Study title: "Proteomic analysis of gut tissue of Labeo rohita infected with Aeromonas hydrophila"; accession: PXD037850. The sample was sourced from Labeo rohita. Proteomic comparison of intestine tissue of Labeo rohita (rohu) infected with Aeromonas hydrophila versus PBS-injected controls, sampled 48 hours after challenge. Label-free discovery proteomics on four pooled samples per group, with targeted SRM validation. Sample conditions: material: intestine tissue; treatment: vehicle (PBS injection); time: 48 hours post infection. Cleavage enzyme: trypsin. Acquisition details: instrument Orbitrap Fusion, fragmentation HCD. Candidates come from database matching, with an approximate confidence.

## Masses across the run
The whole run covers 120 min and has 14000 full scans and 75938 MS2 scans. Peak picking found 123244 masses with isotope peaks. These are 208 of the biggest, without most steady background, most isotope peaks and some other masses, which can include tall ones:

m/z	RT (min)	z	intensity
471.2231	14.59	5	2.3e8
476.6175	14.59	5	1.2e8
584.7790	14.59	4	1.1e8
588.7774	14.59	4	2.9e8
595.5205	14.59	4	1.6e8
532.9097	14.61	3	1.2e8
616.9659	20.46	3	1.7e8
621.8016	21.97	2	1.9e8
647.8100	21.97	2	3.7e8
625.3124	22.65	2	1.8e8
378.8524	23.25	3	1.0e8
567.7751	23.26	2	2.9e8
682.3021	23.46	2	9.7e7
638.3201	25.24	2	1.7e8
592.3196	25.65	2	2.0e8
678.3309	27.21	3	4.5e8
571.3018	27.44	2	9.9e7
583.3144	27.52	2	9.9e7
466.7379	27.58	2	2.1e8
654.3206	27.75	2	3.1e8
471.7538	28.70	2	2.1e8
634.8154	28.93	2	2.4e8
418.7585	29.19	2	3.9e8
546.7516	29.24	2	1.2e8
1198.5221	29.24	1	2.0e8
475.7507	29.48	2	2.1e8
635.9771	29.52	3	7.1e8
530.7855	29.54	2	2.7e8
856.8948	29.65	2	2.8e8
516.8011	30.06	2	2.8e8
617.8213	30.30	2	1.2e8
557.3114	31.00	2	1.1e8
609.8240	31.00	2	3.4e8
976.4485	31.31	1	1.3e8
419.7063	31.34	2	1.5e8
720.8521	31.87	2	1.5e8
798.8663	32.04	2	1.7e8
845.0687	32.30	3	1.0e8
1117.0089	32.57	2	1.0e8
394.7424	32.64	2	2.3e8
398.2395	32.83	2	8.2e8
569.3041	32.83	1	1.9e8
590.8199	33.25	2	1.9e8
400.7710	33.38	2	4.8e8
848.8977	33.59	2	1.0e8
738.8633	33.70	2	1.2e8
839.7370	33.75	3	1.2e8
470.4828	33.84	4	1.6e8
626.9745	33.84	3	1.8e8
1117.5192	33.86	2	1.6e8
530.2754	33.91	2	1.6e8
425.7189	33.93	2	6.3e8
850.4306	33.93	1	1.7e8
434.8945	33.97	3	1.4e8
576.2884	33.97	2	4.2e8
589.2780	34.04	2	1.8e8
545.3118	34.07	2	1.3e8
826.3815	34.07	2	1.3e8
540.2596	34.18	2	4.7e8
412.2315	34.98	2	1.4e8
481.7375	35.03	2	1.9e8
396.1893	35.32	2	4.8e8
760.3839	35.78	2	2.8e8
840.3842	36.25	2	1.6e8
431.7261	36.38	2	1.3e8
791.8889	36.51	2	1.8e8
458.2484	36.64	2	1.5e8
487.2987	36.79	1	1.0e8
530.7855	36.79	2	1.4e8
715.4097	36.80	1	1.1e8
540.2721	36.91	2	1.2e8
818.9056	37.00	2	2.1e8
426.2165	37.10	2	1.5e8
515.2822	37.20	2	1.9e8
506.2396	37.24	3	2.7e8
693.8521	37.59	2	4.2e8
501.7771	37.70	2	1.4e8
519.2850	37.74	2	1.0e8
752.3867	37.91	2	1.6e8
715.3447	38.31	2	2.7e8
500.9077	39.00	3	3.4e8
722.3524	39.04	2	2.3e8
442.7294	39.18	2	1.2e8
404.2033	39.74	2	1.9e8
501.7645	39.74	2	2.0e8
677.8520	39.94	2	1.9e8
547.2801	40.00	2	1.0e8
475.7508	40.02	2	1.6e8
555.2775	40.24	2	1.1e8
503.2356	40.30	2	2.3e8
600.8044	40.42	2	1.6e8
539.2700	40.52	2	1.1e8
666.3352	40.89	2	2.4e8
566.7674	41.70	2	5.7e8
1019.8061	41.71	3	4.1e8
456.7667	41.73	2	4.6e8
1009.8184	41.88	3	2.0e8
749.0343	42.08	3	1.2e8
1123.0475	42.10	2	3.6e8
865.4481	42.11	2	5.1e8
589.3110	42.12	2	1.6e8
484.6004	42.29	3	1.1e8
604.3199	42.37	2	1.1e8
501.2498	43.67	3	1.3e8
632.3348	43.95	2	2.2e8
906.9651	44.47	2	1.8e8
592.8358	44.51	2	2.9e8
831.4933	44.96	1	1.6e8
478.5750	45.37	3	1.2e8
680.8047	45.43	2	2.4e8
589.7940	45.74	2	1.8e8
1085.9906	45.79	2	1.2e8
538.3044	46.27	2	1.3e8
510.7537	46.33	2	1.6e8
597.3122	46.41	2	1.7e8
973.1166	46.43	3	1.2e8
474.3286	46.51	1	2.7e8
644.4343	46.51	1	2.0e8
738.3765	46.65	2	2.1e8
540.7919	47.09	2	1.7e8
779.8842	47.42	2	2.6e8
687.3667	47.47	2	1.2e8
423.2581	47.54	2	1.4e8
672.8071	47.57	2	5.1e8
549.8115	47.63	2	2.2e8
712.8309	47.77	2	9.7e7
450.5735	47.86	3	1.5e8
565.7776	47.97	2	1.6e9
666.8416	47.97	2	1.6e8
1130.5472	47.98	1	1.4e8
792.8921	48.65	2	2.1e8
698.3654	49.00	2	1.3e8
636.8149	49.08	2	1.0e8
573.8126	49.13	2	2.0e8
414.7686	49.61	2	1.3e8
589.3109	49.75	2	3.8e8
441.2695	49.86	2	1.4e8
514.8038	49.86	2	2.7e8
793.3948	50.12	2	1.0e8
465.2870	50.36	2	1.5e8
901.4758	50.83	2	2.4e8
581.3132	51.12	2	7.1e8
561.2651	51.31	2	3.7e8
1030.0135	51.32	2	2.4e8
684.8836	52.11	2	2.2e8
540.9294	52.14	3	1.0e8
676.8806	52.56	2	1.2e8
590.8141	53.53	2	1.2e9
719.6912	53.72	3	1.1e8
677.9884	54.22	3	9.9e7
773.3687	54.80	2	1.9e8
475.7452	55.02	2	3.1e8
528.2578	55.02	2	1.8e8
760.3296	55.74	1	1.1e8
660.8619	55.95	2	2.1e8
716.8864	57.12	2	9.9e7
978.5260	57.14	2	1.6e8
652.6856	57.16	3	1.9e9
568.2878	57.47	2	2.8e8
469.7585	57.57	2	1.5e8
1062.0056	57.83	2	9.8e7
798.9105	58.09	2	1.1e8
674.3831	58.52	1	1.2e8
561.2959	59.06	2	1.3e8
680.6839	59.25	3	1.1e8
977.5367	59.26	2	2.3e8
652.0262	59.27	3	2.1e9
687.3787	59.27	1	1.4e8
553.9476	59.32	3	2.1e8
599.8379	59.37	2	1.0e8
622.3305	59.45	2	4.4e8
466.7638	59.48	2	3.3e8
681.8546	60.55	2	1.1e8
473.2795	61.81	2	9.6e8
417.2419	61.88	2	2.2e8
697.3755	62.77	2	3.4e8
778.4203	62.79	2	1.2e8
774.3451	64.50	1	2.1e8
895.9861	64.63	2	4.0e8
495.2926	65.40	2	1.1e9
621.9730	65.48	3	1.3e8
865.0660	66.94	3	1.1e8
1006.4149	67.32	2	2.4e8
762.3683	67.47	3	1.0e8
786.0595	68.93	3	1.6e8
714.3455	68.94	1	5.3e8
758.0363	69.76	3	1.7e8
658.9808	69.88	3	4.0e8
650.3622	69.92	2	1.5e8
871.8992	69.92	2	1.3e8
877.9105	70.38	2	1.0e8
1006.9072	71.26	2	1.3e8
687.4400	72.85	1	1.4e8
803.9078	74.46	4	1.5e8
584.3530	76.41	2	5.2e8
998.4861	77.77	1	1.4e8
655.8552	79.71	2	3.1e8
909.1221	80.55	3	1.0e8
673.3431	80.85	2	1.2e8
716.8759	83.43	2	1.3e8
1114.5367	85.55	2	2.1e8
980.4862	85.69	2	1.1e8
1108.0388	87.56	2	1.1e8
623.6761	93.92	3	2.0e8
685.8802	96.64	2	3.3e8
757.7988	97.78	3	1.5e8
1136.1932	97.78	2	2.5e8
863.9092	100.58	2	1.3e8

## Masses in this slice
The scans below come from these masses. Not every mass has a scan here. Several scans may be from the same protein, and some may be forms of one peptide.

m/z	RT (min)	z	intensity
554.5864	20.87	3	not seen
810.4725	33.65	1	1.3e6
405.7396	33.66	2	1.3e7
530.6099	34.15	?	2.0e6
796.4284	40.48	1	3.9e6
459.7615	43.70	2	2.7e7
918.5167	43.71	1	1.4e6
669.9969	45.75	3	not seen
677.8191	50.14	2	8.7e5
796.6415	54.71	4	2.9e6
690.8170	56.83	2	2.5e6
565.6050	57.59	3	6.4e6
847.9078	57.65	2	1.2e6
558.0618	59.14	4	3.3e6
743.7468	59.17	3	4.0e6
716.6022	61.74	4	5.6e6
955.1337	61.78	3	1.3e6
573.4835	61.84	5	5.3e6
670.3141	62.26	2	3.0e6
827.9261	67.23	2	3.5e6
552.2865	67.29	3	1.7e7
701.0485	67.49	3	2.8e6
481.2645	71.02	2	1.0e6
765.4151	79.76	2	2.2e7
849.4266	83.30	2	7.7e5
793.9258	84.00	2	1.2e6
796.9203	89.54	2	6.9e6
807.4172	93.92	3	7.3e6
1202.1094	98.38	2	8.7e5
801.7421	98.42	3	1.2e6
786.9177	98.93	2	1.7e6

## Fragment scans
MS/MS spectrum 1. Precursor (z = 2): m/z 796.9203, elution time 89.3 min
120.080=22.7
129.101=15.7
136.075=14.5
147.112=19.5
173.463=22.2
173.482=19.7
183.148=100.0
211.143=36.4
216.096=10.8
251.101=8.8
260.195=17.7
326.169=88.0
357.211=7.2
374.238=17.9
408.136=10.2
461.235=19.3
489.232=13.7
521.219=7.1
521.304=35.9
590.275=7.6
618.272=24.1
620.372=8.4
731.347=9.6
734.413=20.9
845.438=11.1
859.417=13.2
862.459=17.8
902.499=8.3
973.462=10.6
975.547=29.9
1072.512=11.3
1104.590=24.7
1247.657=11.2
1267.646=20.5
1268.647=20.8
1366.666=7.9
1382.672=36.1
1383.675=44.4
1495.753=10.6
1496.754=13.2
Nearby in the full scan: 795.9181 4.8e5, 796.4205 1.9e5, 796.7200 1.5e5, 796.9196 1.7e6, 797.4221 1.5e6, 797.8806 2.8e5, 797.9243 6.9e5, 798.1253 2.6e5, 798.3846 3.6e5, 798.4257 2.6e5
Fragment ions: 120.080: F immonium | 129.101: y1-H2O | 136.075: Y immonium | 147.112: y1 | 183.148: a2 | 211.143: b2 | 260.195: y2 | 326.169: b3 | 357.211: y3-NH3 | 374.238: y3 | 408.136: internal-DYE | 461.235: a4 | 489.232: b4 | 521.219: internal-LDYE | 521.304: y4 | 590.275: a5 | 618.272: b5 | 620.372: y5 | 731.347: b6 | 734.413: y6 | 845.438: y7-NH3 | 859.417: b7 | 862.459: y7 | 973.462: b8 | 975.547: y8 | 1072.512: b9 | 1104.590: y9 | 1267.646: y10 | 1268.647: y10 13C | 1382.672: y11 | 1383.675: y11 13C | 1495.753: y12 | 1496.754: y12 13C
Sequence: PLDYELQNVFNLK - 0.99
Protein: Cadherin-17-like protein (ROHU_005002, A0A498NEK9)

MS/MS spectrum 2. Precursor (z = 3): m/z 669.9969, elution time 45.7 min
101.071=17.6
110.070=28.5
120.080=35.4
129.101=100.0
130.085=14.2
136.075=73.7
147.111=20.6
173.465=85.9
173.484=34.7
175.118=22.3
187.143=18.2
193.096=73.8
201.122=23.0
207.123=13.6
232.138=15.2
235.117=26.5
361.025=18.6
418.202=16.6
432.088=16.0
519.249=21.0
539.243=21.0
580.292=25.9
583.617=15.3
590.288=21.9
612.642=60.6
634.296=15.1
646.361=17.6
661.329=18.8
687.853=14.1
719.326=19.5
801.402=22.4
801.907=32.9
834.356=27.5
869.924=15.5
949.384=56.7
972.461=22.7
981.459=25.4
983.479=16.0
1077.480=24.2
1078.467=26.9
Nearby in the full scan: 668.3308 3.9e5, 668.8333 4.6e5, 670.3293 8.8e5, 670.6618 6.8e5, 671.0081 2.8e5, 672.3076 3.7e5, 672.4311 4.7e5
Fragment ions: 110.070: H immonium | 175.118: y1 | 232.138: y2 | 418.202: y4 | 519.249: y5 | 539.243: y10 2+ | 580.292: y16 3+ | 590.288: y6 | 612.642: y17 3+ | 634.296: b6 | 646.361: internal-PHNLLA | 687.853: y13 2+ | 719.326: y7 | 801.402: y15 2+ | 801.907: y15 2+ 13C | 834.356: y8 | 869.924: y16 2+ | 949.384: y9 | 1077.480: y10
Sequence: GDPHNLLAIKDDEATGEGR - 0.99
Protein: Cadherin-17-like protein (ROHU_005002, A0A498NEK9)

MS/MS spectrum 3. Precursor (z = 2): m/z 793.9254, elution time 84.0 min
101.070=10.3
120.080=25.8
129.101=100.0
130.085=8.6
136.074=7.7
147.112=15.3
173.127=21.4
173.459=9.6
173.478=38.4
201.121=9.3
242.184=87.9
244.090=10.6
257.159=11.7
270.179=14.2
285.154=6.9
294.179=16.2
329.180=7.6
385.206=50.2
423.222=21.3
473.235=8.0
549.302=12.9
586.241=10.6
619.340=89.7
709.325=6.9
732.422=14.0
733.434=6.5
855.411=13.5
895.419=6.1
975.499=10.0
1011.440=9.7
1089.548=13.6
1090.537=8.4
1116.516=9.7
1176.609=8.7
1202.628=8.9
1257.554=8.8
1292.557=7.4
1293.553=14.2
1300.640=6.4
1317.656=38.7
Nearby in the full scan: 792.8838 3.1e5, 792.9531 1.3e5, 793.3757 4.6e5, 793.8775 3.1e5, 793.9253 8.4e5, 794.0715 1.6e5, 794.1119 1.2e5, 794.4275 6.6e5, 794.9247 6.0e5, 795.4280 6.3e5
Fragment ions: 120.080: F immonium | 129.101: a1 | 130.085: y1-NH3 | 147.112: y1 | 242.184: a2 | 244.090: internal-NE | 270.179: b2 | 385.206: b3 | 423.222: y3 | 473.235: internal-PVFE | 619.340: y5 | 732.422: y6 | 855.411: b7 | 975.499: y8 | 1089.548: y9 | 1202.628: y10 | 1300.640: y11-NH3 | 1317.656: y11
Sequence: [+57.0215]-VIDLNNEIPVFEK - 0.60; alternatively something else - 0.40
Protein: Cadherin-17-like protein (ROHU_005002, A0A498NEK9), if the peptide is right

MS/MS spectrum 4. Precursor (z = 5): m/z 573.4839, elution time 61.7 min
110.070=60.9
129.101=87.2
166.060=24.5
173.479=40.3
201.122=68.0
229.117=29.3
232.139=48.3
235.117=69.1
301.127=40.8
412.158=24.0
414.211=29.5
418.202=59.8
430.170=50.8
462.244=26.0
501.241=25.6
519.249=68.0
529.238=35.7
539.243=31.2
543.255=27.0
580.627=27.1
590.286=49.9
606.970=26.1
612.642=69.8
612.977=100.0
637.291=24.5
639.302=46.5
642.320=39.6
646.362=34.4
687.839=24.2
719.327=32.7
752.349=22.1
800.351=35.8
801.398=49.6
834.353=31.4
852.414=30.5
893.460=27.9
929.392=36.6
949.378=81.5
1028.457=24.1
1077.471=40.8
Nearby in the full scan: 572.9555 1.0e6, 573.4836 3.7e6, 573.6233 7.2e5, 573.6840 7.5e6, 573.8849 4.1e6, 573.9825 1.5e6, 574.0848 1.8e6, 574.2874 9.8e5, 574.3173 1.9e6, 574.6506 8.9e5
Relative to scan 2, this peptide measures about 855.41 Da heavier. Shared peaks include that scan's y7, y8, y9, y10, y10 2+, y13 2+, y15 2+ and y17 3+.
Fragment ions: 110.070: H immonium | 201.122: a2 | 229.117: b2 | 232.139: y2 | 235.117: internal-PH | 301.127: internal-YH | 412.158: internal-EYH-H2O | 414.211: internal-YHI | 418.202: y4 | 430.170: internal-EYH | 462.244: internal-PHNL | 501.241: y5-H2O | 519.249: y5 | 529.238: b4 | 539.243: y10 2+ | 543.255: internal-EYHI | 590.286: y6 | 612.642: y17 3+ | 612.977: y17 3+ 13C | 642.320: b5 | 646.362: internal-PHNLLA | 687.839: y13 2+ | 719.327: y7 | 801.398: y15 2+ | 834.353: y8 | 949.378: y9 | 1028.457: b9 | 1077.471: y10
Sequence: VEYHIVDGDPHNLLAIKDDEATGEGR - 0.99
Protein: Cadherin-17-like protein (ROHU_005002, A0A498NEK9)

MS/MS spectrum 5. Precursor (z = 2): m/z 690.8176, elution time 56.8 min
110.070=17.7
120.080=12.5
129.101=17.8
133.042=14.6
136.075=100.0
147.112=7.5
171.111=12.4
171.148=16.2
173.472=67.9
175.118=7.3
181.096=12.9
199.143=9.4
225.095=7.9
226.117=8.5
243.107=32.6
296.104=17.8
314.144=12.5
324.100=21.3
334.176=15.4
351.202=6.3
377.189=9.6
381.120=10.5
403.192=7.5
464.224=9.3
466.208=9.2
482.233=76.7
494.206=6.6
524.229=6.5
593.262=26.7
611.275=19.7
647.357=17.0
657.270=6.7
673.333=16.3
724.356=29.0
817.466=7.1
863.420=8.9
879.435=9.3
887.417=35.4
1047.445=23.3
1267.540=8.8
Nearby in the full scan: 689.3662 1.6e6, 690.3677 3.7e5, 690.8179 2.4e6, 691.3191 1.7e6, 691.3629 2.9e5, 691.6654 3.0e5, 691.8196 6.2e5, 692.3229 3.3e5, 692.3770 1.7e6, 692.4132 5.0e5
Fragment ions: 110.070: H immonium | 133.042: C(cam) immonium | 136.075: Y immonium | 171.111: b2 | 225.095: y2-H2O | 243.107: y2 | 296.104: internal-YC[+57.0215]-CO | 314.144: y3 | 324.100: internal-YC[+57.0215] | 334.176: b3 | 377.189: internal-PAAH | 381.120: internal-GYC[+57.0215] | 464.224: y5-H2O | 466.208: a4 | 482.233: y5 | 494.206: b4 | 524.229: y9 2+ | 593.262: y6-H2O | 611.275: y6 | 657.270: b5 | 724.356: y7 | 887.417: y8 | 1047.445: y9 | 1267.540: y11
Sequence: LGYC[+57.0215]YIEPAAHS - 0.99
Protein: Cadherin-17-like protein (ROHU_005002, A0A498NEK9)

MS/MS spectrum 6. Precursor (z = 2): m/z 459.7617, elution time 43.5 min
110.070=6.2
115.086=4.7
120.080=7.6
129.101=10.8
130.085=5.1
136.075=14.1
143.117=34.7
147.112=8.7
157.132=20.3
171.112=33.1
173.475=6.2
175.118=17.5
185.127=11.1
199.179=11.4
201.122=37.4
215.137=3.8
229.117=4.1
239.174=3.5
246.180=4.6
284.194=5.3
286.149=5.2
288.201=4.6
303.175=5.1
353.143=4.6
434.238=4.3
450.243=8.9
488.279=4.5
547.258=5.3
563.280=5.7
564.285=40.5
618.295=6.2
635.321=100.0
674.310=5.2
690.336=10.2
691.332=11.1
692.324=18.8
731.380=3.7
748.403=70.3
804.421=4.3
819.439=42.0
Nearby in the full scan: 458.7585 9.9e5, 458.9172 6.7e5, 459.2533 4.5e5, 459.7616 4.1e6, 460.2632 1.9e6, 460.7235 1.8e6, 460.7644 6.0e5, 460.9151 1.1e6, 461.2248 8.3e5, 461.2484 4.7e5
Fragment ions: 120.080: F immonium | 143.117: a2 | 157.132: internal-AI-CO | 171.112: b2 | 175.118: y1 | 185.127: internal-AI | 284.194: b3 | 286.149: y2-NH3 | 303.175: y2 | 450.243: y3 | 547.258: y4-NH3 | 564.285: y4 | 618.295: y5-NH3 | 635.321: y5 | 731.380: y6-NH3 | 748.403: y6 | 819.439: y7
Sequence: VAIANFQR - 0.99
Protein: Cadherin-17-like protein (ROHU_005002, A0A498NEK9)

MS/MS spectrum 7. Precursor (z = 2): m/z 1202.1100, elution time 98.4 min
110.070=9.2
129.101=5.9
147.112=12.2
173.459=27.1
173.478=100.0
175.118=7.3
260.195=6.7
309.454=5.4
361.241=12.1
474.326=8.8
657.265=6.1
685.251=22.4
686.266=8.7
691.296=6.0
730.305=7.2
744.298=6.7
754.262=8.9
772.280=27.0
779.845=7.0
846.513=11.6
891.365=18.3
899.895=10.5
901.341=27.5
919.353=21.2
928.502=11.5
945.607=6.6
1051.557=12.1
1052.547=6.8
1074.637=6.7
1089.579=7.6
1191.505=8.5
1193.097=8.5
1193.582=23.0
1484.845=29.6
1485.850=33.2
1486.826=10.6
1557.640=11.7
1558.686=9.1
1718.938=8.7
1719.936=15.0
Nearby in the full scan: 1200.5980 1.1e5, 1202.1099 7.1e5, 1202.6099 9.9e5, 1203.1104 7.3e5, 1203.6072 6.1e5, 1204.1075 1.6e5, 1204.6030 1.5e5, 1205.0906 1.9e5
Fragment ions: 110.070: H immonium | 129.101: y1-H2O | 147.112: y1 | 260.195: y2 | 361.241: y3 | 474.326: y4 | 685.251: b6 | 754.262: b7-H2O | 772.280: b7 | 846.513: y8 | 899.895: b17-H2O 2+ | 901.341: b8-H2O | 919.353: b8 | 928.502: y17 2+ | 945.607: y9 | 1074.637: y10 | 1193.097: prec-H2O 2+ | 1193.582: prec-NH3 2+ | 1484.845: y14 | 1485.850: y14 13C | 1718.938: y16 | 1719.936: y16 13C
Sequence: [-17.0265]-QDYGTHSFPELAEVGTTLLTIK - 0.99
Protein: Cadherin-17-like protein (ROHU_005002, A0A498NEK9)

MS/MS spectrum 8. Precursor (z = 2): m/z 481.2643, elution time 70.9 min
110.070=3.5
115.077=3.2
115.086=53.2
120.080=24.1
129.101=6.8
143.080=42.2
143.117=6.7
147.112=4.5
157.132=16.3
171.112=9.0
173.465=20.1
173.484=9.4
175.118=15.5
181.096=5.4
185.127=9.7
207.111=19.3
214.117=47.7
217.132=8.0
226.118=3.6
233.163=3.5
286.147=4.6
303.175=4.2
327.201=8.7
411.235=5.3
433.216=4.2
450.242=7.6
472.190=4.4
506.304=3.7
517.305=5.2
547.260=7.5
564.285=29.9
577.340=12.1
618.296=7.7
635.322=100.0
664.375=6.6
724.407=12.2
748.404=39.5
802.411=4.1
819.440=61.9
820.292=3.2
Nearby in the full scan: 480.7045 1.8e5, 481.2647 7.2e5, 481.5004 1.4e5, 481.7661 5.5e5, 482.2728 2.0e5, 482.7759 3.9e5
Relative to scan 6, this peptide measures about 43.01 Da heavier. Shared peaks include scan 6's y1, y2, y3, y4, y5, y6 and y7. Shifted by that mass: that scan's b2 to 214.117, b3 to 327.201.
Fragment ions: 115.086: a1 | 120.080: F immonium | 143.080: b1 | 157.132: internal-AI-CO | 175.118: y1 | 185.127: internal-AI | 214.117: b2 | 286.147: y2-NH3 | 303.175: y2 | 327.201: b3 | 433.216: y3-NH3 | 450.242: y3 | 547.260: y4-NH3 | 564.285: y4 | 618.296: y5-NH3 | 635.322: y5 | 748.404: y6 | 802.411: y7-NH3 | 819.440: y7
Sequence: [+43.0058]-VAIANFQR - 0.85; alternatively something else - 0.15
Protein: Cadherin-17-like protein (ROHU_005002, A0A498NEK9)

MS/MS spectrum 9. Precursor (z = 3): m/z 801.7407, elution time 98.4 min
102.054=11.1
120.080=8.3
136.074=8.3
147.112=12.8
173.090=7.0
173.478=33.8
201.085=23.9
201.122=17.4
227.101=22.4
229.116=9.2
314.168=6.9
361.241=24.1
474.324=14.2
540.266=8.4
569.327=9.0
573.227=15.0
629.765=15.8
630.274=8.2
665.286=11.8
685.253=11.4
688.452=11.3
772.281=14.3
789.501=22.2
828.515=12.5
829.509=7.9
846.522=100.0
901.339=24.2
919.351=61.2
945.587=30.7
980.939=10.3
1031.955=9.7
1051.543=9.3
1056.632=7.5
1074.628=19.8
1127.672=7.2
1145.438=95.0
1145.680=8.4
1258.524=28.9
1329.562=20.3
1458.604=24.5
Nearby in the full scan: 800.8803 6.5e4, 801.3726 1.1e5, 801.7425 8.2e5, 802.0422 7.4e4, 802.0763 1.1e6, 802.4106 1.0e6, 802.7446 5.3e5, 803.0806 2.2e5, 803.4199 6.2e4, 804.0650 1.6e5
Same neutral mass as scan 7, at another charge and at about the same time. The peaks in common include that scan's b7, b8, y1, y3, y4, y8, y9 and y10.
Fragment ions: 102.054: E immonium | 120.080: F immonium | 136.074: Y immonium | 147.112: y1 | 173.090: internal-AE-CO | 201.085: internal-AE | 201.122: internal-EV-CO | 227.101: internal-PE | 229.116: internal-EV | 314.168: internal-ELA | 361.241: y3 | 474.324: y4 | 573.227: b10 2+ | 629.765: b11 2+ | 665.286: b12 2+ | 685.253: b6 | 688.452: y6 | 772.281: b7 | 789.501: y7 | 828.515: y8-H2O | 846.522: y8 | 901.339: b8-H2O | 919.351: b8 | 945.587: y9 | 1056.632: y10-H2O | 1074.628: y10 | 1145.438: b10 | 1145.680: y11 | 1258.524: b11 | 1329.562: b12 | 1458.604: b13
Sequence: [-17.0265]-QDYGTHSFPELAEVGTTLLTIK - 0.99
Protein: Cadherin-17-like protein (ROHU_005002, A0A498NEK9)

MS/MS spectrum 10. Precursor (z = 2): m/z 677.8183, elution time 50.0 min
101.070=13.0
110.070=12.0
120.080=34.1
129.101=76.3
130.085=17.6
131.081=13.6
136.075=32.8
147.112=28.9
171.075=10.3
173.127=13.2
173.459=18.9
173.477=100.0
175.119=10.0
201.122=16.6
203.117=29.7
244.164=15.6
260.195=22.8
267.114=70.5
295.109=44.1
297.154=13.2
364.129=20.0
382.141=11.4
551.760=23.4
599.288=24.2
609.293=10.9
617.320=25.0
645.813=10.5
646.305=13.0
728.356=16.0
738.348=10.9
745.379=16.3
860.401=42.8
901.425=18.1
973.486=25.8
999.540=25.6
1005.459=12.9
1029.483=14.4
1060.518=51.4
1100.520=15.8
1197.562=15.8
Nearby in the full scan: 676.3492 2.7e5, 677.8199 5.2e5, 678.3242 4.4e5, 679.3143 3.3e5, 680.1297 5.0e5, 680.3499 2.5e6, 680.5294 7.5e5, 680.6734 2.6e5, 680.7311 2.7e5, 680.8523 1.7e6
Fragment ions: 101.070: Q immonium | 120.080: F immonium | 129.101: y1-H2O | 130.085: y1-NH3 | 147.112: y1 | 173.127: internal-SI-CO | 201.122: internal-SI | 260.195: y2 | 267.114: a2 | 295.109: b2 | 364.129: b3-H2O | 382.141: b3 | 617.320: y6 | 645.813: prec-CH4SO 2+ | 728.356: y7-NH3 | 745.379: y7 | 860.401: y8 | 973.486: y9 | 1060.518: y10
Sequence: M[+15.9949]FSIDQGNGEIK - 0.99
Protein: Cadherin-17-like protein (ROHU_005002, A0A498NEK9)

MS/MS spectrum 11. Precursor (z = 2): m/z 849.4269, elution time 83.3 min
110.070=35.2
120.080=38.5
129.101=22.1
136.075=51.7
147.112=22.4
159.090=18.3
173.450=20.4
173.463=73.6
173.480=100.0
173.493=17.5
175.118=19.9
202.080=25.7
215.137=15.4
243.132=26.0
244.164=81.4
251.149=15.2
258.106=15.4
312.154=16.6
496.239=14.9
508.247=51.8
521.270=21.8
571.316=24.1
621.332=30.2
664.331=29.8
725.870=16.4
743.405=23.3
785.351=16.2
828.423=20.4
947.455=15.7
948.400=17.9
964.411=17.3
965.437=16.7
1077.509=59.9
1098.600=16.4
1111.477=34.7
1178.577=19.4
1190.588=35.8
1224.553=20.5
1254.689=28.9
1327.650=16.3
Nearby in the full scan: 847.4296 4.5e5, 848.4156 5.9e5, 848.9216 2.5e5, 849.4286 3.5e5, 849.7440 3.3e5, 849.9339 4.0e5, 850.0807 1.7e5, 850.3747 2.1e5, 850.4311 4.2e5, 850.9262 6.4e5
Fragment ions: 110.070: H immonium | 129.101: y1-H2O | 136.075: Y immonium | 147.112: y1 | 244.164: y2 | 258.106: b2 | 508.247: b4 | 521.270: y4 | 621.332: b5 | 664.331: y11 2+ | 1077.509: y9 | 1190.588: y10 | 1327.650: y11
Sequence: [+43.0058]-VDIHLLDVNDNYPK - 0.80; alternatively something else - 0.20
Protein: Cadherin-17-like protein (ROHU_005002, A0A498NEK9), if the peptide is right

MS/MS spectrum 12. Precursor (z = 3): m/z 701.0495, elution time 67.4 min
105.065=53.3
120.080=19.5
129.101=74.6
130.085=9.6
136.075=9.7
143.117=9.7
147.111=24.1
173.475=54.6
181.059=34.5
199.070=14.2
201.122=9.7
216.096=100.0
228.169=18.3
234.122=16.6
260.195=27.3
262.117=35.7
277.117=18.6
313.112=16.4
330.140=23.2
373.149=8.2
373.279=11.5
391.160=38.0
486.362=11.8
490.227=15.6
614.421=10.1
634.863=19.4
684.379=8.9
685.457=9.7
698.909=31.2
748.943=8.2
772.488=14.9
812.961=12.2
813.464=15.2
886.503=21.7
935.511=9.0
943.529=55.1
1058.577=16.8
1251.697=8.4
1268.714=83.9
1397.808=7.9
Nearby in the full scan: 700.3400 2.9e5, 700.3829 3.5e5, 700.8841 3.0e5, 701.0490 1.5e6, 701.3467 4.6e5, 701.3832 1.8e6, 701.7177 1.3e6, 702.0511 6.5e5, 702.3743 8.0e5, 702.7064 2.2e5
Fragment ions: 120.080: F immonium | 129.101: y1-H2O | 130.085: y1-NH3 | 147.111: y1 | 199.070: b2-NH3 | 216.096: b2 | 228.169: internal-VK | 234.122: internal-NF-CO | 260.195: y2 | 262.117: internal-NF | 277.117: internal-FE | 313.112: b3-NH3 | 330.140: b3 | 373.149: internal-NFE-H2O | 373.279: y3 | 391.160: internal-NFE | 486.362: y4 | 490.227: internal-NFEV | 614.421: y5 | 634.863: y12 2+ | 685.457: y6 | 698.909: y13 2+ | 772.488: y7 | 812.961: y15 2+ | 813.464: y15 2+ 13C | 886.503: y16 2+ | 1058.577: y10 | 1251.697: y12-NH3 | 1268.714: y12
Sequence: SQNFEVKPLN[+0.9840]GNSAQLILK - 0.85; alternatively SQNFEVKPLNGN[+0.9840]SAQLILK - 0.10
The fragments leave the site open.
Protein: Cadherin-17-like protein (ROHU_005002, A0A498NEK9)

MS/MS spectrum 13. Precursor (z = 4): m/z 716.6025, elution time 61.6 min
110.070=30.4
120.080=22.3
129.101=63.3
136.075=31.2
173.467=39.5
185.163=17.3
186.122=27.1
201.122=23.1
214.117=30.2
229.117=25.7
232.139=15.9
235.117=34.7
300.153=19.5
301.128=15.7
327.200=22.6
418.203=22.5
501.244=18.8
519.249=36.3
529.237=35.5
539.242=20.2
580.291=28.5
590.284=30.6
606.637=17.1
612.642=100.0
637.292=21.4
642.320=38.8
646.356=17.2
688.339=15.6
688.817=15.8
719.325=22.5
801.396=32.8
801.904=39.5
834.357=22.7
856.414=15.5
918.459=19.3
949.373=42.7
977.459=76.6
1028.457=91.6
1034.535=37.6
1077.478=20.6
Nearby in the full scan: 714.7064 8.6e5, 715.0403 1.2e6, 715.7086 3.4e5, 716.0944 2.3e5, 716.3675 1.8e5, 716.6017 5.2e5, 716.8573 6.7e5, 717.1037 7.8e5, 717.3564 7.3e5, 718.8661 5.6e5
Same neutral mass as scan 4, in a different charge state and at about the same time. Recurring here: scan 4's y6, y7, y8, y9, y10, y10 2+, y15 2+ and y17 3+.
Fragment ions: 110.070: H immonium | 136.075: Y immonium | 201.122: a2 | 229.117: b2 | 232.139: y2 | 235.117: internal-PH | 301.128: internal-YH | 418.203: y4 | 501.244: y5-H2O | 519.249: y5 | 529.237: b4 | 539.242: y10 2+ | 580.291: y16 3+ | 590.284: y6 | 612.642: y17 3+ | 642.320: b5 | 688.817: b12 2+ | 719.325: y7 | 801.396: y15 2+ | 801.904: b14 2+ | 834.357: y8 | 856.414: b7 | 918.459: y17 2+ | 949.373: y9 | 1028.457: b9 | 1077.478: y10
Sequence: VEYHIVDGDPHNLLAIKDDEATGEGR - 0.99
Protein: Cadherin-17-like protein (ROHU_005002, A0A498NEK9)

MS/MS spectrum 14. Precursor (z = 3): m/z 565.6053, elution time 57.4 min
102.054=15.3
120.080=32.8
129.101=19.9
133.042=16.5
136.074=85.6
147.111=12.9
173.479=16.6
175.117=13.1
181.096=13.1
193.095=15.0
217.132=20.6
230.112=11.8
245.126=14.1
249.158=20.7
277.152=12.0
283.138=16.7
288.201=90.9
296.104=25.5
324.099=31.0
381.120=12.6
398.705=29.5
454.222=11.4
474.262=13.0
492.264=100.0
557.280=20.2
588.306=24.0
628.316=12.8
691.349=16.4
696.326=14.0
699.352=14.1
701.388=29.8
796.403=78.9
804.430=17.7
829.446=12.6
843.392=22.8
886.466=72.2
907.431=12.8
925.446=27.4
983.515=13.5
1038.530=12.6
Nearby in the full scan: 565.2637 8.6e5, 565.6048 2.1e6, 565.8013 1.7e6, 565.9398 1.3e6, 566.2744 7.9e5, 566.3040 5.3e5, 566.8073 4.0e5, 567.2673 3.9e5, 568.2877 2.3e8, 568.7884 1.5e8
Compared with scan 5, this peptide measures about 314.17 Da heavier. Shifted by that mass: scan 5's y2 to 557.280 (y4 here), y3 to 628.316 (y5 here), y5 to 796.403 (y7 here), y6 to 925.446 (y8 here), y7 to 1038.530 (y9 here).
Fragment ions: 102.054: E immonium | 129.101: y1-H2O | 133.042: C(cam) immonium | 136.074: Y immonium | 147.111: y1 | 381.120: internal-GYC[+57.0215] | 398.705: y7 2+ | 454.222: y8-H2O 2+ | 557.280: y4 | 628.316: y5 | 699.352: y6 | 796.403: y7 | 907.431: y8-H2O | 925.446: y8 | 1038.530: y9
Sequence: LGYC[+57.0215]YIEPAAHSWK - 0.99
Protein: Cadherin-17-like protein (ROHU_005002, A0A498NEK9)
Likely also present: FPGQLNADLR, charge 2, m/z 565.80; its peaks: 175.117: y1 | 245.126: b2 | 288.201: y2 | 474.262: y4 | 588.306: y5 | 701.388: y6 | 829.446: y7 | 843.392: b8 | 886.466: y8 | 983.515: y9

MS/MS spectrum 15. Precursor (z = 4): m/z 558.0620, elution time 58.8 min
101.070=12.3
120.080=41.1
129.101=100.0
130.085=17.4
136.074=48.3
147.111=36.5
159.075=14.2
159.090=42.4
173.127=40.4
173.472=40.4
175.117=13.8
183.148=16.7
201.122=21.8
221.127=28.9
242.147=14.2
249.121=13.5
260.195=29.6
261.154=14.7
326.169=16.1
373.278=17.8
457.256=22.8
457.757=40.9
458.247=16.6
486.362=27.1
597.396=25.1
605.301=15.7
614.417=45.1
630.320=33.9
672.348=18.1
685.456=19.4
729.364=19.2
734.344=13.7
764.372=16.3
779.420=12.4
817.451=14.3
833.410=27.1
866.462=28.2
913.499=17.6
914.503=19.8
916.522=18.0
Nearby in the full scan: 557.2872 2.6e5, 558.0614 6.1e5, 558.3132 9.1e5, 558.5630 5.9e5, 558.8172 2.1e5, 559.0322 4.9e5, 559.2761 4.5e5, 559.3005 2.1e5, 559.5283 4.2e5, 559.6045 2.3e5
Against scan 12, the neutral mass is about 128.09 Da heavier. The peaks in common include scan 12's y1, y2, y3, y4, y5 and y6.
Fragment ions: 101.070: Q immonium | 120.080: F immonium | 129.101: y1-H2O | 130.085: y1-NH3 | 147.111: y1 | 260.195: y2 | 326.169: internal-PLN[+0.9840] | 373.278: y3 | 486.362: y4 | 597.396: y5-NH3 | 605.301: b5 | 614.417: y5 | 672.348: b12 2+ | 685.456: y6 | 729.364: b13 2+ | 734.344: b6 | 764.372: b14-NH3 2+ | 833.410: b7
Sequence: KSQNFEVKPLN[+0.9840]GNSAQLILK - 0.90
Protein: Cadherin-17-like protein (ROHU_005002, A0A498NEK9)

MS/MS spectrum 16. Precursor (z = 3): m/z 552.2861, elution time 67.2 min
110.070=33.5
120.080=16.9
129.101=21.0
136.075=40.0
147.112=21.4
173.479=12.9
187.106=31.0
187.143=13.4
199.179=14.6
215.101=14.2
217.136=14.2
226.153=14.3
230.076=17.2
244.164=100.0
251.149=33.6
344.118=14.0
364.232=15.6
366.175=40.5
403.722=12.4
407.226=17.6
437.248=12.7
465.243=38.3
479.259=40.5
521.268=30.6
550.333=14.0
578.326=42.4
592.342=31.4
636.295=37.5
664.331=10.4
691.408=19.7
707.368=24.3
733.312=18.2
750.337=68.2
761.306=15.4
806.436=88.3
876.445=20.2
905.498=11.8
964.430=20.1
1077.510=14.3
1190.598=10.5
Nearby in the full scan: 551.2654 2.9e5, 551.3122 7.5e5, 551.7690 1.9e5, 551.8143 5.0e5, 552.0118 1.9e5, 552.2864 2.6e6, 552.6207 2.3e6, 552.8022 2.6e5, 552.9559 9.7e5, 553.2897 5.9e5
Fragment ions: 110.070: H immonium | 129.101: y1-H2O | 136.075: Y immonium | 147.112: y1 | 187.106: a2 | 215.101: b2 | 226.153: y2-H2O | 230.076: internal-ND | 244.164: y2 | 251.149: internal-IH | 344.118: internal-NDN | 364.232: internal-IHL | 366.175: internal-DIH | 403.722: b7 2+ | 407.226: y3 | 437.248: a4 | 465.243: b4 | 479.259: internal-DIHL | 521.268: y4 | 550.333: a5 | 578.326: b5 | 636.295: y5 | 664.331: y11 2+ | 691.408: b6 | 733.312: y6-NH3 | 750.337: y6 | 806.436: b7 | 905.498: b8 | 964.430: y8 | 1077.510: y9 | 1190.598: y10
Sequence: VDIHLLDVNDNYPK - 0.99
Protein: Cadherin-17-like protein (ROHU_005002, A0A498NEK9)

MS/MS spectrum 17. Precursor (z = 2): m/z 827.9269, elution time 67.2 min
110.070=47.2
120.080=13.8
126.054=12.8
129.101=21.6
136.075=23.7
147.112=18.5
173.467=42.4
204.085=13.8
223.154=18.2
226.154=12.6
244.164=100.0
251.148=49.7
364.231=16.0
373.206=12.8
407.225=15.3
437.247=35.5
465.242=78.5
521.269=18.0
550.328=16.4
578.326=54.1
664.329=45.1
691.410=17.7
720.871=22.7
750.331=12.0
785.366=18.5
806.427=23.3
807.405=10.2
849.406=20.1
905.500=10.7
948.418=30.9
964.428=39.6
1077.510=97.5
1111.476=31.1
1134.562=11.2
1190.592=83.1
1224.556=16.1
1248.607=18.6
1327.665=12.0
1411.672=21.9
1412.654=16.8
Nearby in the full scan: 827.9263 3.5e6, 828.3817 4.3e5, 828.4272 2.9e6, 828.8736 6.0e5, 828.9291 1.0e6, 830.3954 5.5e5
The same neutral mass as scan 16, in a different charge state and at about the same time. Shared peaks include scan 16's y2, y3, y4, y6, y8, y9, y10 and y11 2+.
Fragment ions: 110.070: H immonium | 129.101: y1-H2O | 136.075: Y immonium | 147.112: y1 | 223.154: internal-IH-CO | 226.154: y2-H2O | 244.164: y2 | 251.148: internal-IH | 364.231: internal-IHL | 407.225: y3 | 437.247: a4 | 465.242: b4 | 521.269: y4 | 550.328: a5 | 578.326: b5 | 664.329: y11 2+ | 691.410: b6 | 720.871: y12 2+ | 750.331: y6 | 806.427: b7 | 849.406: y7 | 905.500: b8 | 964.428: y8 | 1077.510: y9 | 1134.562: b10 | 1190.592: y10 | 1248.607: b11 | 1327.665: y11 | 1411.672: b12
Sequence: VDIHLLDVNDNYPK - 0.99
Protein: Cadherin-17-like protein (ROHU_005002, A0A498NEK9)

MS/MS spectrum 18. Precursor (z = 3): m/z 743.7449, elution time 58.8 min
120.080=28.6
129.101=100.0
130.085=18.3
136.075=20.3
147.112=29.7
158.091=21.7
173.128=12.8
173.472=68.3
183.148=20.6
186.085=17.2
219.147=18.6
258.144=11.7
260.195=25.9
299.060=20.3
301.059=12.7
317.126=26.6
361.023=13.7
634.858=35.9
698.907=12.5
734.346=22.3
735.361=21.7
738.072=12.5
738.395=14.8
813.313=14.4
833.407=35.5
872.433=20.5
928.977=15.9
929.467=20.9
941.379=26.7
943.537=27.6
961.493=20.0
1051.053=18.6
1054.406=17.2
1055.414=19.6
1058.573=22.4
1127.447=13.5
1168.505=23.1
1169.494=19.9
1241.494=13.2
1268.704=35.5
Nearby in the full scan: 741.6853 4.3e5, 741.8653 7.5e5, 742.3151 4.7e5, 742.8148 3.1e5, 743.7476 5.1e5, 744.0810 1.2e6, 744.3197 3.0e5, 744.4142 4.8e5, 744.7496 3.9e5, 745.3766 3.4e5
The same neutral mass as scan 15, at another charge and at about the same time. Recurring here: that scan's b6, b7, y1 and y2.
Fragment ions: 120.080: F immonium | 129.101: y1-H2O | 130.085: y1-NH3 | 147.112: y1 | 260.195: y2 | 634.858: y12 2+ | 698.907: y13 2+ | 734.346: b6 | 738.072: prec-NH3 3+ | 833.407: b7 | 872.433: b16 2+ | 928.977: b17 2+ | 943.537: y17 2+ | 961.493: b8 | 1051.053: y19 2+ | 1058.573: b9 | 1268.704: y12
Sequence: KSQNFEVKPLN[+0.9840]GNSAQLILK - 0.95
Protein: Cadherin-17-like protein (ROHU_005002, A0A498NEK9)

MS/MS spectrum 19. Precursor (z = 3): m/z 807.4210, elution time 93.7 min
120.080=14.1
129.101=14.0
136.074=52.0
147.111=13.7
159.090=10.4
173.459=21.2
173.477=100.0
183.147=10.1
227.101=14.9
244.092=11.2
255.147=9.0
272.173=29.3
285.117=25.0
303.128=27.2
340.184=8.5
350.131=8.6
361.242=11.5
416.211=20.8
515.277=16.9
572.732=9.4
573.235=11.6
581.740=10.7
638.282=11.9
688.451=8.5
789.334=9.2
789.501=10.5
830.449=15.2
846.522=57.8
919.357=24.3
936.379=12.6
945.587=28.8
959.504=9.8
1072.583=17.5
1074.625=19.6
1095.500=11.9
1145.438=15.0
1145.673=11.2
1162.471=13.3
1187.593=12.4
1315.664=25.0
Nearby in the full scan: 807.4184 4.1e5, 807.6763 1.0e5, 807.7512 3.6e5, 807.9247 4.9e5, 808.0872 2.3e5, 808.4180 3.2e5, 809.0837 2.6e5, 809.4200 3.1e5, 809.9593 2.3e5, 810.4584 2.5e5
Relative to scan 7, the neutral mass is about 17.04 Da heavier. Shared peaks include scan 7's y1, y3, y8, y9 and y10. Shifted by that mass: scan 7's b8 to 936.379.
Fragment ions: 120.080: F immonium | 129.101: y1-H2O | 136.074: Y immonium | 147.111: y1 | 227.101: internal-PE | 244.092: b2 | 340.184: internal-PEL | 361.242: y3 | 572.732: b10-H2O 2+ | 573.235: b10-H2O 2+ 13C | 581.740: b10 2+ | 638.282: b11 2+ | 688.451: y6 | 789.501: y7 | 846.522: y8 | 919.357: b8-NH3 | 936.379: b8 | 945.587: y9 | 1074.625: y10 | 1145.438: b10-NH3 | 1145.673: y11 | 1162.471: b10
Sequence: QDYGTHSFPELAEVGTTLLTIK - 0.90
Protein: Cadherin-17-like protein (ROHU_005002, A0A498NEK9)

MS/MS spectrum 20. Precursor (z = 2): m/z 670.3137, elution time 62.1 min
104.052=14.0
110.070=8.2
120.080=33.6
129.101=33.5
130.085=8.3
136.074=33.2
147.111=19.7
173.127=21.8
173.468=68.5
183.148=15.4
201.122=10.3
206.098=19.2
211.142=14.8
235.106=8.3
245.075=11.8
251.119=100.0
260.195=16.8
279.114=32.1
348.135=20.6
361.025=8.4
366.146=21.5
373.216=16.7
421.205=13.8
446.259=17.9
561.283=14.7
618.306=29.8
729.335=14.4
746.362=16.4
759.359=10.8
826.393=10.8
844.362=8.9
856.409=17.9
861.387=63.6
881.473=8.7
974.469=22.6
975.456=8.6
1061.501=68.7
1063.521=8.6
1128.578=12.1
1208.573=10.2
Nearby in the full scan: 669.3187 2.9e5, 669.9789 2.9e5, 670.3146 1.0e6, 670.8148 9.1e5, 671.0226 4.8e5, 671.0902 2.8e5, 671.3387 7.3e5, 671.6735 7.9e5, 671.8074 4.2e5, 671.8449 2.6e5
Fragment ions: 104.052: M immonium | 120.080: F immonium | 129.101: y1-H2O | 130.085: y1-NH3 | 147.111: y1 | 173.127: internal-SI-CO | 201.122: internal-SI | 235.106: internal-FS | 251.119: a2 | 260.195: y2 | 279.114: b2 | 348.135: b3-H2O | 366.146: b3 | 446.259: y4 | 561.283: y5 | 618.306: y6 | 729.335: y7-NH3 | 746.362: y7 | 844.362: y8-NH3 | 861.387: y8 | 974.469: y9 | 1061.501: y10 | 1208.573: y11
Sequence: MFSIDQGN[+0.9840]GEIK - 0.99
Protein: Cadherin-17-like protein (ROHU_005002, A0A498NEK9)

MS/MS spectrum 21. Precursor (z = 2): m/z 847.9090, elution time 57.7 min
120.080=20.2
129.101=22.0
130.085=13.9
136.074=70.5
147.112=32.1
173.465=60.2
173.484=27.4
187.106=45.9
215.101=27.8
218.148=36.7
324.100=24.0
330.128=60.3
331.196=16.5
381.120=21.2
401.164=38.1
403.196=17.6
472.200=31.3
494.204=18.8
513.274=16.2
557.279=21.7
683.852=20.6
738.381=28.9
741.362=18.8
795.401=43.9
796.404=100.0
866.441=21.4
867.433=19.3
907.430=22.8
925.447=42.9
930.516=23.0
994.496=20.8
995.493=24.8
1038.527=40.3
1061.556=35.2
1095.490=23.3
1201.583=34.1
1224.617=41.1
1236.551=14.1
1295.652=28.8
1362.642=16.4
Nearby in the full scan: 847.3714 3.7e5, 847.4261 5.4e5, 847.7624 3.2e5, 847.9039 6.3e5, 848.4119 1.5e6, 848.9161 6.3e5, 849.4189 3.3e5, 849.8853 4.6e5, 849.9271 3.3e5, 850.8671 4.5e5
Same neutral mass as scan 14, in a different charge state and at about the same time. The peaks in common include scan 14's y1, y4, y7, y8 and y9.
Fragment ions: 129.101: y1-H2O | 130.085: y1-NH3 | 136.074: Y immonium | 147.112: y1 | 381.120: internal-GYC[+57.0215] | 403.196: y3-NH3 | 494.204: b4 | 557.279: y4 | 796.404: y7 | 907.430: y8-H2O | 925.447: y8 | 1038.527: y9 | 1201.583: y10
Sequence: LGYC[+57.0215]YIEPAAHSWK - 0.90
Protein: Cadherin-17-like protein (ROHU_005002, A0A498NEK9)
Likely also present: DVDAAYMNKVELEAK, charge 2, m/z 848.41; its peaks: 215.101: b2 | 218.148: y2 | 330.128: b3 | 401.164: b4 | 472.200: b5 | 930.516: y8 | 1061.556: y9 | 1224.617: y10 | 1236.551: b11 | 1295.652: y11

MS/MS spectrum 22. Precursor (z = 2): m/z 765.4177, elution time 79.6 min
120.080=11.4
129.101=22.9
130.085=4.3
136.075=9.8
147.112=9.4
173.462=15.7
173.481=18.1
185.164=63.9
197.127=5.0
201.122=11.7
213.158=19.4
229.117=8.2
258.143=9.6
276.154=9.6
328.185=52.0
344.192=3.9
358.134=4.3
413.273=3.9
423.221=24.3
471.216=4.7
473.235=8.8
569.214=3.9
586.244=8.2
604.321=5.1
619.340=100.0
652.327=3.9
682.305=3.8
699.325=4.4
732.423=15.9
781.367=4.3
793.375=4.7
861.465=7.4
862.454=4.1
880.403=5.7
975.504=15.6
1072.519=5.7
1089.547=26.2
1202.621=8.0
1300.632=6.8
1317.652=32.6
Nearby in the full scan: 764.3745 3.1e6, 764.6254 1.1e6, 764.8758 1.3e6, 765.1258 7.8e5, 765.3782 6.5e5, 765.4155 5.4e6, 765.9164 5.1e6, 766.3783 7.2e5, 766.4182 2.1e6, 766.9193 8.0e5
Fragment ions: 120.080: F immonium | 129.101: y1-H2O | 130.085: y1-NH3 | 147.112: y1 | 185.164: a2 | 197.127: internal-PV | 201.122: internal-ID-CO | 213.158: b2 | 229.117: internal-ID | 258.143: y2-H2O | 276.154: y2 | 328.185: b3 | 344.192: internal-PVF | 358.134: internal-NNE | 423.221: y3 | 471.216: internal-LNNE | 473.235: internal-PVFE | 619.340: y5 | 652.327: b6-NH3 | 732.423: y6 | 781.367: b7-NH3 | 861.465: y7 | 975.504: y8 | 1072.519: y9-NH3 | 1089.547: y9 | 1202.621: y10 | 1300.632: y11-NH3 | 1317.652: y11
Sequence: VIDLNNEIPVFEK - 0.99
Protein: Cadherin-17-like protein (ROHU_005002, A0A498NEK9)

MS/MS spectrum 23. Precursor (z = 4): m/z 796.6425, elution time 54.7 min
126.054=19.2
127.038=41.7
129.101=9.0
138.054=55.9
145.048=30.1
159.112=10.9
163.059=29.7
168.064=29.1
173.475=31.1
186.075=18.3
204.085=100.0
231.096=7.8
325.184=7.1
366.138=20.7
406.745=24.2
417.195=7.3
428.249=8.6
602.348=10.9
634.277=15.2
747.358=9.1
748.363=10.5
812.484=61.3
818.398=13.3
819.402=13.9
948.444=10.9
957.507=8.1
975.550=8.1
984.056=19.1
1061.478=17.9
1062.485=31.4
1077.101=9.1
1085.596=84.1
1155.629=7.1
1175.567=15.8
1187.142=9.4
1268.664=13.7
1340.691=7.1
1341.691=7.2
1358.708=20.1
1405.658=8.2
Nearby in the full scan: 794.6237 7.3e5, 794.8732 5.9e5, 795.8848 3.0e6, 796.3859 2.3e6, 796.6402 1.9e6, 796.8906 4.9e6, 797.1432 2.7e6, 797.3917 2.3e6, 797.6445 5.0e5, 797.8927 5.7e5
Fragment ions: no assignments
Sequence: unassigned

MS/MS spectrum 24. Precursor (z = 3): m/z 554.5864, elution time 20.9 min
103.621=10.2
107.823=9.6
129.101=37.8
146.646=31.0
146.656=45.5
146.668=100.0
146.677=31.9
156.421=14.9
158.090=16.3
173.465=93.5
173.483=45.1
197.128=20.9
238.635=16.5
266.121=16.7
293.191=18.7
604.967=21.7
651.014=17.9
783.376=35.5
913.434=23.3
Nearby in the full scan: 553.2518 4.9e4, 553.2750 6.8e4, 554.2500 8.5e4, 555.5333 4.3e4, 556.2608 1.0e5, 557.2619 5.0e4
Fragment ions: no assignments
Sequence: none found

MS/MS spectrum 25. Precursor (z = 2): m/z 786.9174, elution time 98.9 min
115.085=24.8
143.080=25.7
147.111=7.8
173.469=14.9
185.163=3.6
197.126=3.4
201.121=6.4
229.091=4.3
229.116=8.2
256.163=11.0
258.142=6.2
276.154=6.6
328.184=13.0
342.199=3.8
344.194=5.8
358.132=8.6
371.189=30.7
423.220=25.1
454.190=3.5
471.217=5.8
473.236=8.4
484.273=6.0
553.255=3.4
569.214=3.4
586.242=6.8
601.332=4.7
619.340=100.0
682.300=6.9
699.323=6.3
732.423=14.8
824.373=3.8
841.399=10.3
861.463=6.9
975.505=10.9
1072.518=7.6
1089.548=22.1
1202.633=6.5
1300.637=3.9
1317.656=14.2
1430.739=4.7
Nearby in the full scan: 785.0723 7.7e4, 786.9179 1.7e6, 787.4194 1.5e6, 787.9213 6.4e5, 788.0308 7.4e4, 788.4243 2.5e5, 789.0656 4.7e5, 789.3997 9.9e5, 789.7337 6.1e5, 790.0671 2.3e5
Relative to scan 22, the neutral mass is about 43.00 Da heavier. Shared peaks include that scan's y3, y5, y6, y7, y8, y9, y10 and y11. Shifted by that mass: that scan's b2 to 256.163, b3 to 371.189.
Fragment ions: 115.085: a1 | 143.080: b1 | 147.111: y1 | 197.126: internal-PV | 201.121: internal-ID-CO | 229.091: internal-NN | 229.116: internal-ID | 256.163: b2 | 258.142: y2-H2O | 276.154: y2 | 342.199: internal-IDL | 344.194: internal-PVF | 358.132: internal-NNE | 371.189: b3 | 423.220: y3 | 471.217: internal-LNNE | 473.236: internal-PVFE | 484.273: b4 | 601.332: y5-H2O | 619.340: y5 | 732.423: y6 | 824.373: b7-NH3 | 841.399: b7 | 861.463: y7 | 975.505: y8 | 1072.518: y9-NH3 | 1089.548: y9 | 1202.633: y10 | 1300.637: y11-NH3 | 1317.656: y11 | 1430.739: y12
Sequence: [+43.0058]-VIDLNNEIPVFEK - 0.80; alternatively something else - 0.20
Protein: Cadherin-17-like protein (ROHU_005002, A0A498NEK9), if the peptide is right

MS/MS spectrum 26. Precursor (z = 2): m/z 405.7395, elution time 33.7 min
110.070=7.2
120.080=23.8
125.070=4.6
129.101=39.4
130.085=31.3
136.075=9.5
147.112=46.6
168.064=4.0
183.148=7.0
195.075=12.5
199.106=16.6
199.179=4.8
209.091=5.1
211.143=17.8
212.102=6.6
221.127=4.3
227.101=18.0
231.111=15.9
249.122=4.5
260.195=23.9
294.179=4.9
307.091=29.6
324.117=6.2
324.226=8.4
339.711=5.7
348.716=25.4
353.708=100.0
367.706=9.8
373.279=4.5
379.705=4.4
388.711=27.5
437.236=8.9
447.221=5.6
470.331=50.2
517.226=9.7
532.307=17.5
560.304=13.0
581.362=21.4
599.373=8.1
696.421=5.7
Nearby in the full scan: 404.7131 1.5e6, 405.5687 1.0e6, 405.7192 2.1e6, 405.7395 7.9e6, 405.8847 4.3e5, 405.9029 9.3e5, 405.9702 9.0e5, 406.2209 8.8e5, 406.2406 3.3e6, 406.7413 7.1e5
Fragment ions: 129.101: y1-H2O | 130.085: y1-NH3 | 147.112: y1 | 195.075: b2-NH3 | 212.102: b2 | 260.195: y2 | 324.117: b3-NH3 | 324.226: internal-PLI | 339.711: y6-H2O 2+ | 348.716: y6 2+ | 373.279: y3 | 437.236: internal-PEPL | 470.331: y4 | 581.362: y5-H2O | 599.373: y5 | 696.421: y6
Sequence: NPEPLIK - 0.99
Protein: Cadherin-17-like protein (ROHU_005002, A0A498NEK9)

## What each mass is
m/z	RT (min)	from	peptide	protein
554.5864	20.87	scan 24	unknown	-
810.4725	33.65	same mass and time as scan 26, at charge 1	NPEPLIK	Cadherin-17-like protein (A0A498NEK9)
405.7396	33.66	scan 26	NPEPLIK	Cadherin-17-like protein (A0A498NEK9)
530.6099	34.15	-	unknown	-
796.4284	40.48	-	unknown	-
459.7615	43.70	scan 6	VAIANFQR	Cadherin-17-like protein (A0A498NEK9)
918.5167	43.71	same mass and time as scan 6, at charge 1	VAIANFQR	Cadherin-17-like protein (A0A498NEK9)
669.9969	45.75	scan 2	GDPHNLLAIKDDEATGEGR	Cadherin-17-like protein (A0A498NEK9)
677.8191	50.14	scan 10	M[+15.9949]FSIDQGNGEIK	Cadherin-17-like protein (A0A498NEK9)
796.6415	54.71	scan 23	unknown	-
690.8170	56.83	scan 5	LGYC[+57.0215]YIEPAAHS	Cadherin-17-like protein (A0A498NEK9)
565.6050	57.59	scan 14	LGYC[+57.0215]YIEPAAHSWK	Cadherin-17-like protein (A0A498NEK9)
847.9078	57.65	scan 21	LGYC[+57.0215]YIEPAAHSWK	Cadherin-17-like protein (A0A498NEK9)
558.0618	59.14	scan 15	KSQNFEVKPLN[+0.9840]GNSAQLILK	Cadherin-17-like protein (A0A498NEK9)
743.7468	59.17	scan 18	KSQNFEVKPLN[+0.9840]GNSAQLILK	Cadherin-17-like protein (A0A498NEK9)
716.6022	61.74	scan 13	VEYHIVDGDPHNLLAIKDDEATGEGR	Cadherin-17-like protein (A0A498NEK9)
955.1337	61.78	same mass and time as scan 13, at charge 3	VEYHIVDGDPHNLLAIKDDEATGEGR	Cadherin-17-like protein (A0A498NEK9)
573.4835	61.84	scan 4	VEYHIVDGDPHNLLAIKDDEATGEGR	Cadherin-17-like protein (A0A498NEK9)
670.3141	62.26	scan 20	MFSIDQGN[+0.9840]GEIK	Cadherin-17-like protein (A0A498NEK9)
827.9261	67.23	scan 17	VDIHLLDVNDNYPK	Cadherin-17-like protein (A0A498NEK9)
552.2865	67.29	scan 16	VDIHLLDVNDNYPK	Cadherin-17-like protein (A0A498NEK9)
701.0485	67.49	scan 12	SQNFEVKPLN[+0.9840]GNSAQLILK (site uncertain)	Cadherin-17-like protein (A0A498NEK9)
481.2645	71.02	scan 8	[+43.0058]-VAIANFQR	Cadherin-17-like protein (A0A498NEK9)
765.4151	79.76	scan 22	VIDLNNEIPVFEK	Cadherin-17-like protein (A0A498NEK9)
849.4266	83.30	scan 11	[+43.0058]-VDIHLLDVNDNYPK (uncertain)	Cadherin-17-like protein (A0A498NEK9), if the peptide is right
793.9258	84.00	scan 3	[+57.0215]-VIDLNNEIPVFEK (uncertain)	Cadherin-17-like protein (A0A498NEK9), if the peptide is right
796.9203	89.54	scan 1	PLDYELQNVFNLK	Cadherin-17-like protein (A0A498NEK9)
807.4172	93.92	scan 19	QDYGTHSFPELAEVGTTLLTIK	Cadherin-17-like protein (A0A498NEK9)
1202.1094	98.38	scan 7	[-17.0265]-QDYGTHSFPELAEVGTTLLTIK	Cadherin-17-like protein (A0A498NEK9)
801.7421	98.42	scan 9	[-17.0265]-QDYGTHSFPELAEVGTTLLTIK	Cadherin-17-like protein (A0A498NEK9)
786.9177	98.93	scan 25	[+43.0058]-VIDLNNEIPVFEK (uncertain)	Cadherin-17-like protein (A0A498NEK9), if the peptide is right

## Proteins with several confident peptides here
- Scans 1, 2, 4, 5, 6, 7, 8, 9, 10, 12, 13, 14, 15, 16, 17, 18, 19, 20, 21, 22 and 26: 13 peptides of Cadherin-17-like protein (ROHU_005002, A0A498NEK9). These scans cover residues 385-404, 431-465, 479-504, 510-522, 527-533, 645-658, 697-716 and 753-766 of its 813 residues. Scans 3, 11 and 25 may belong here too.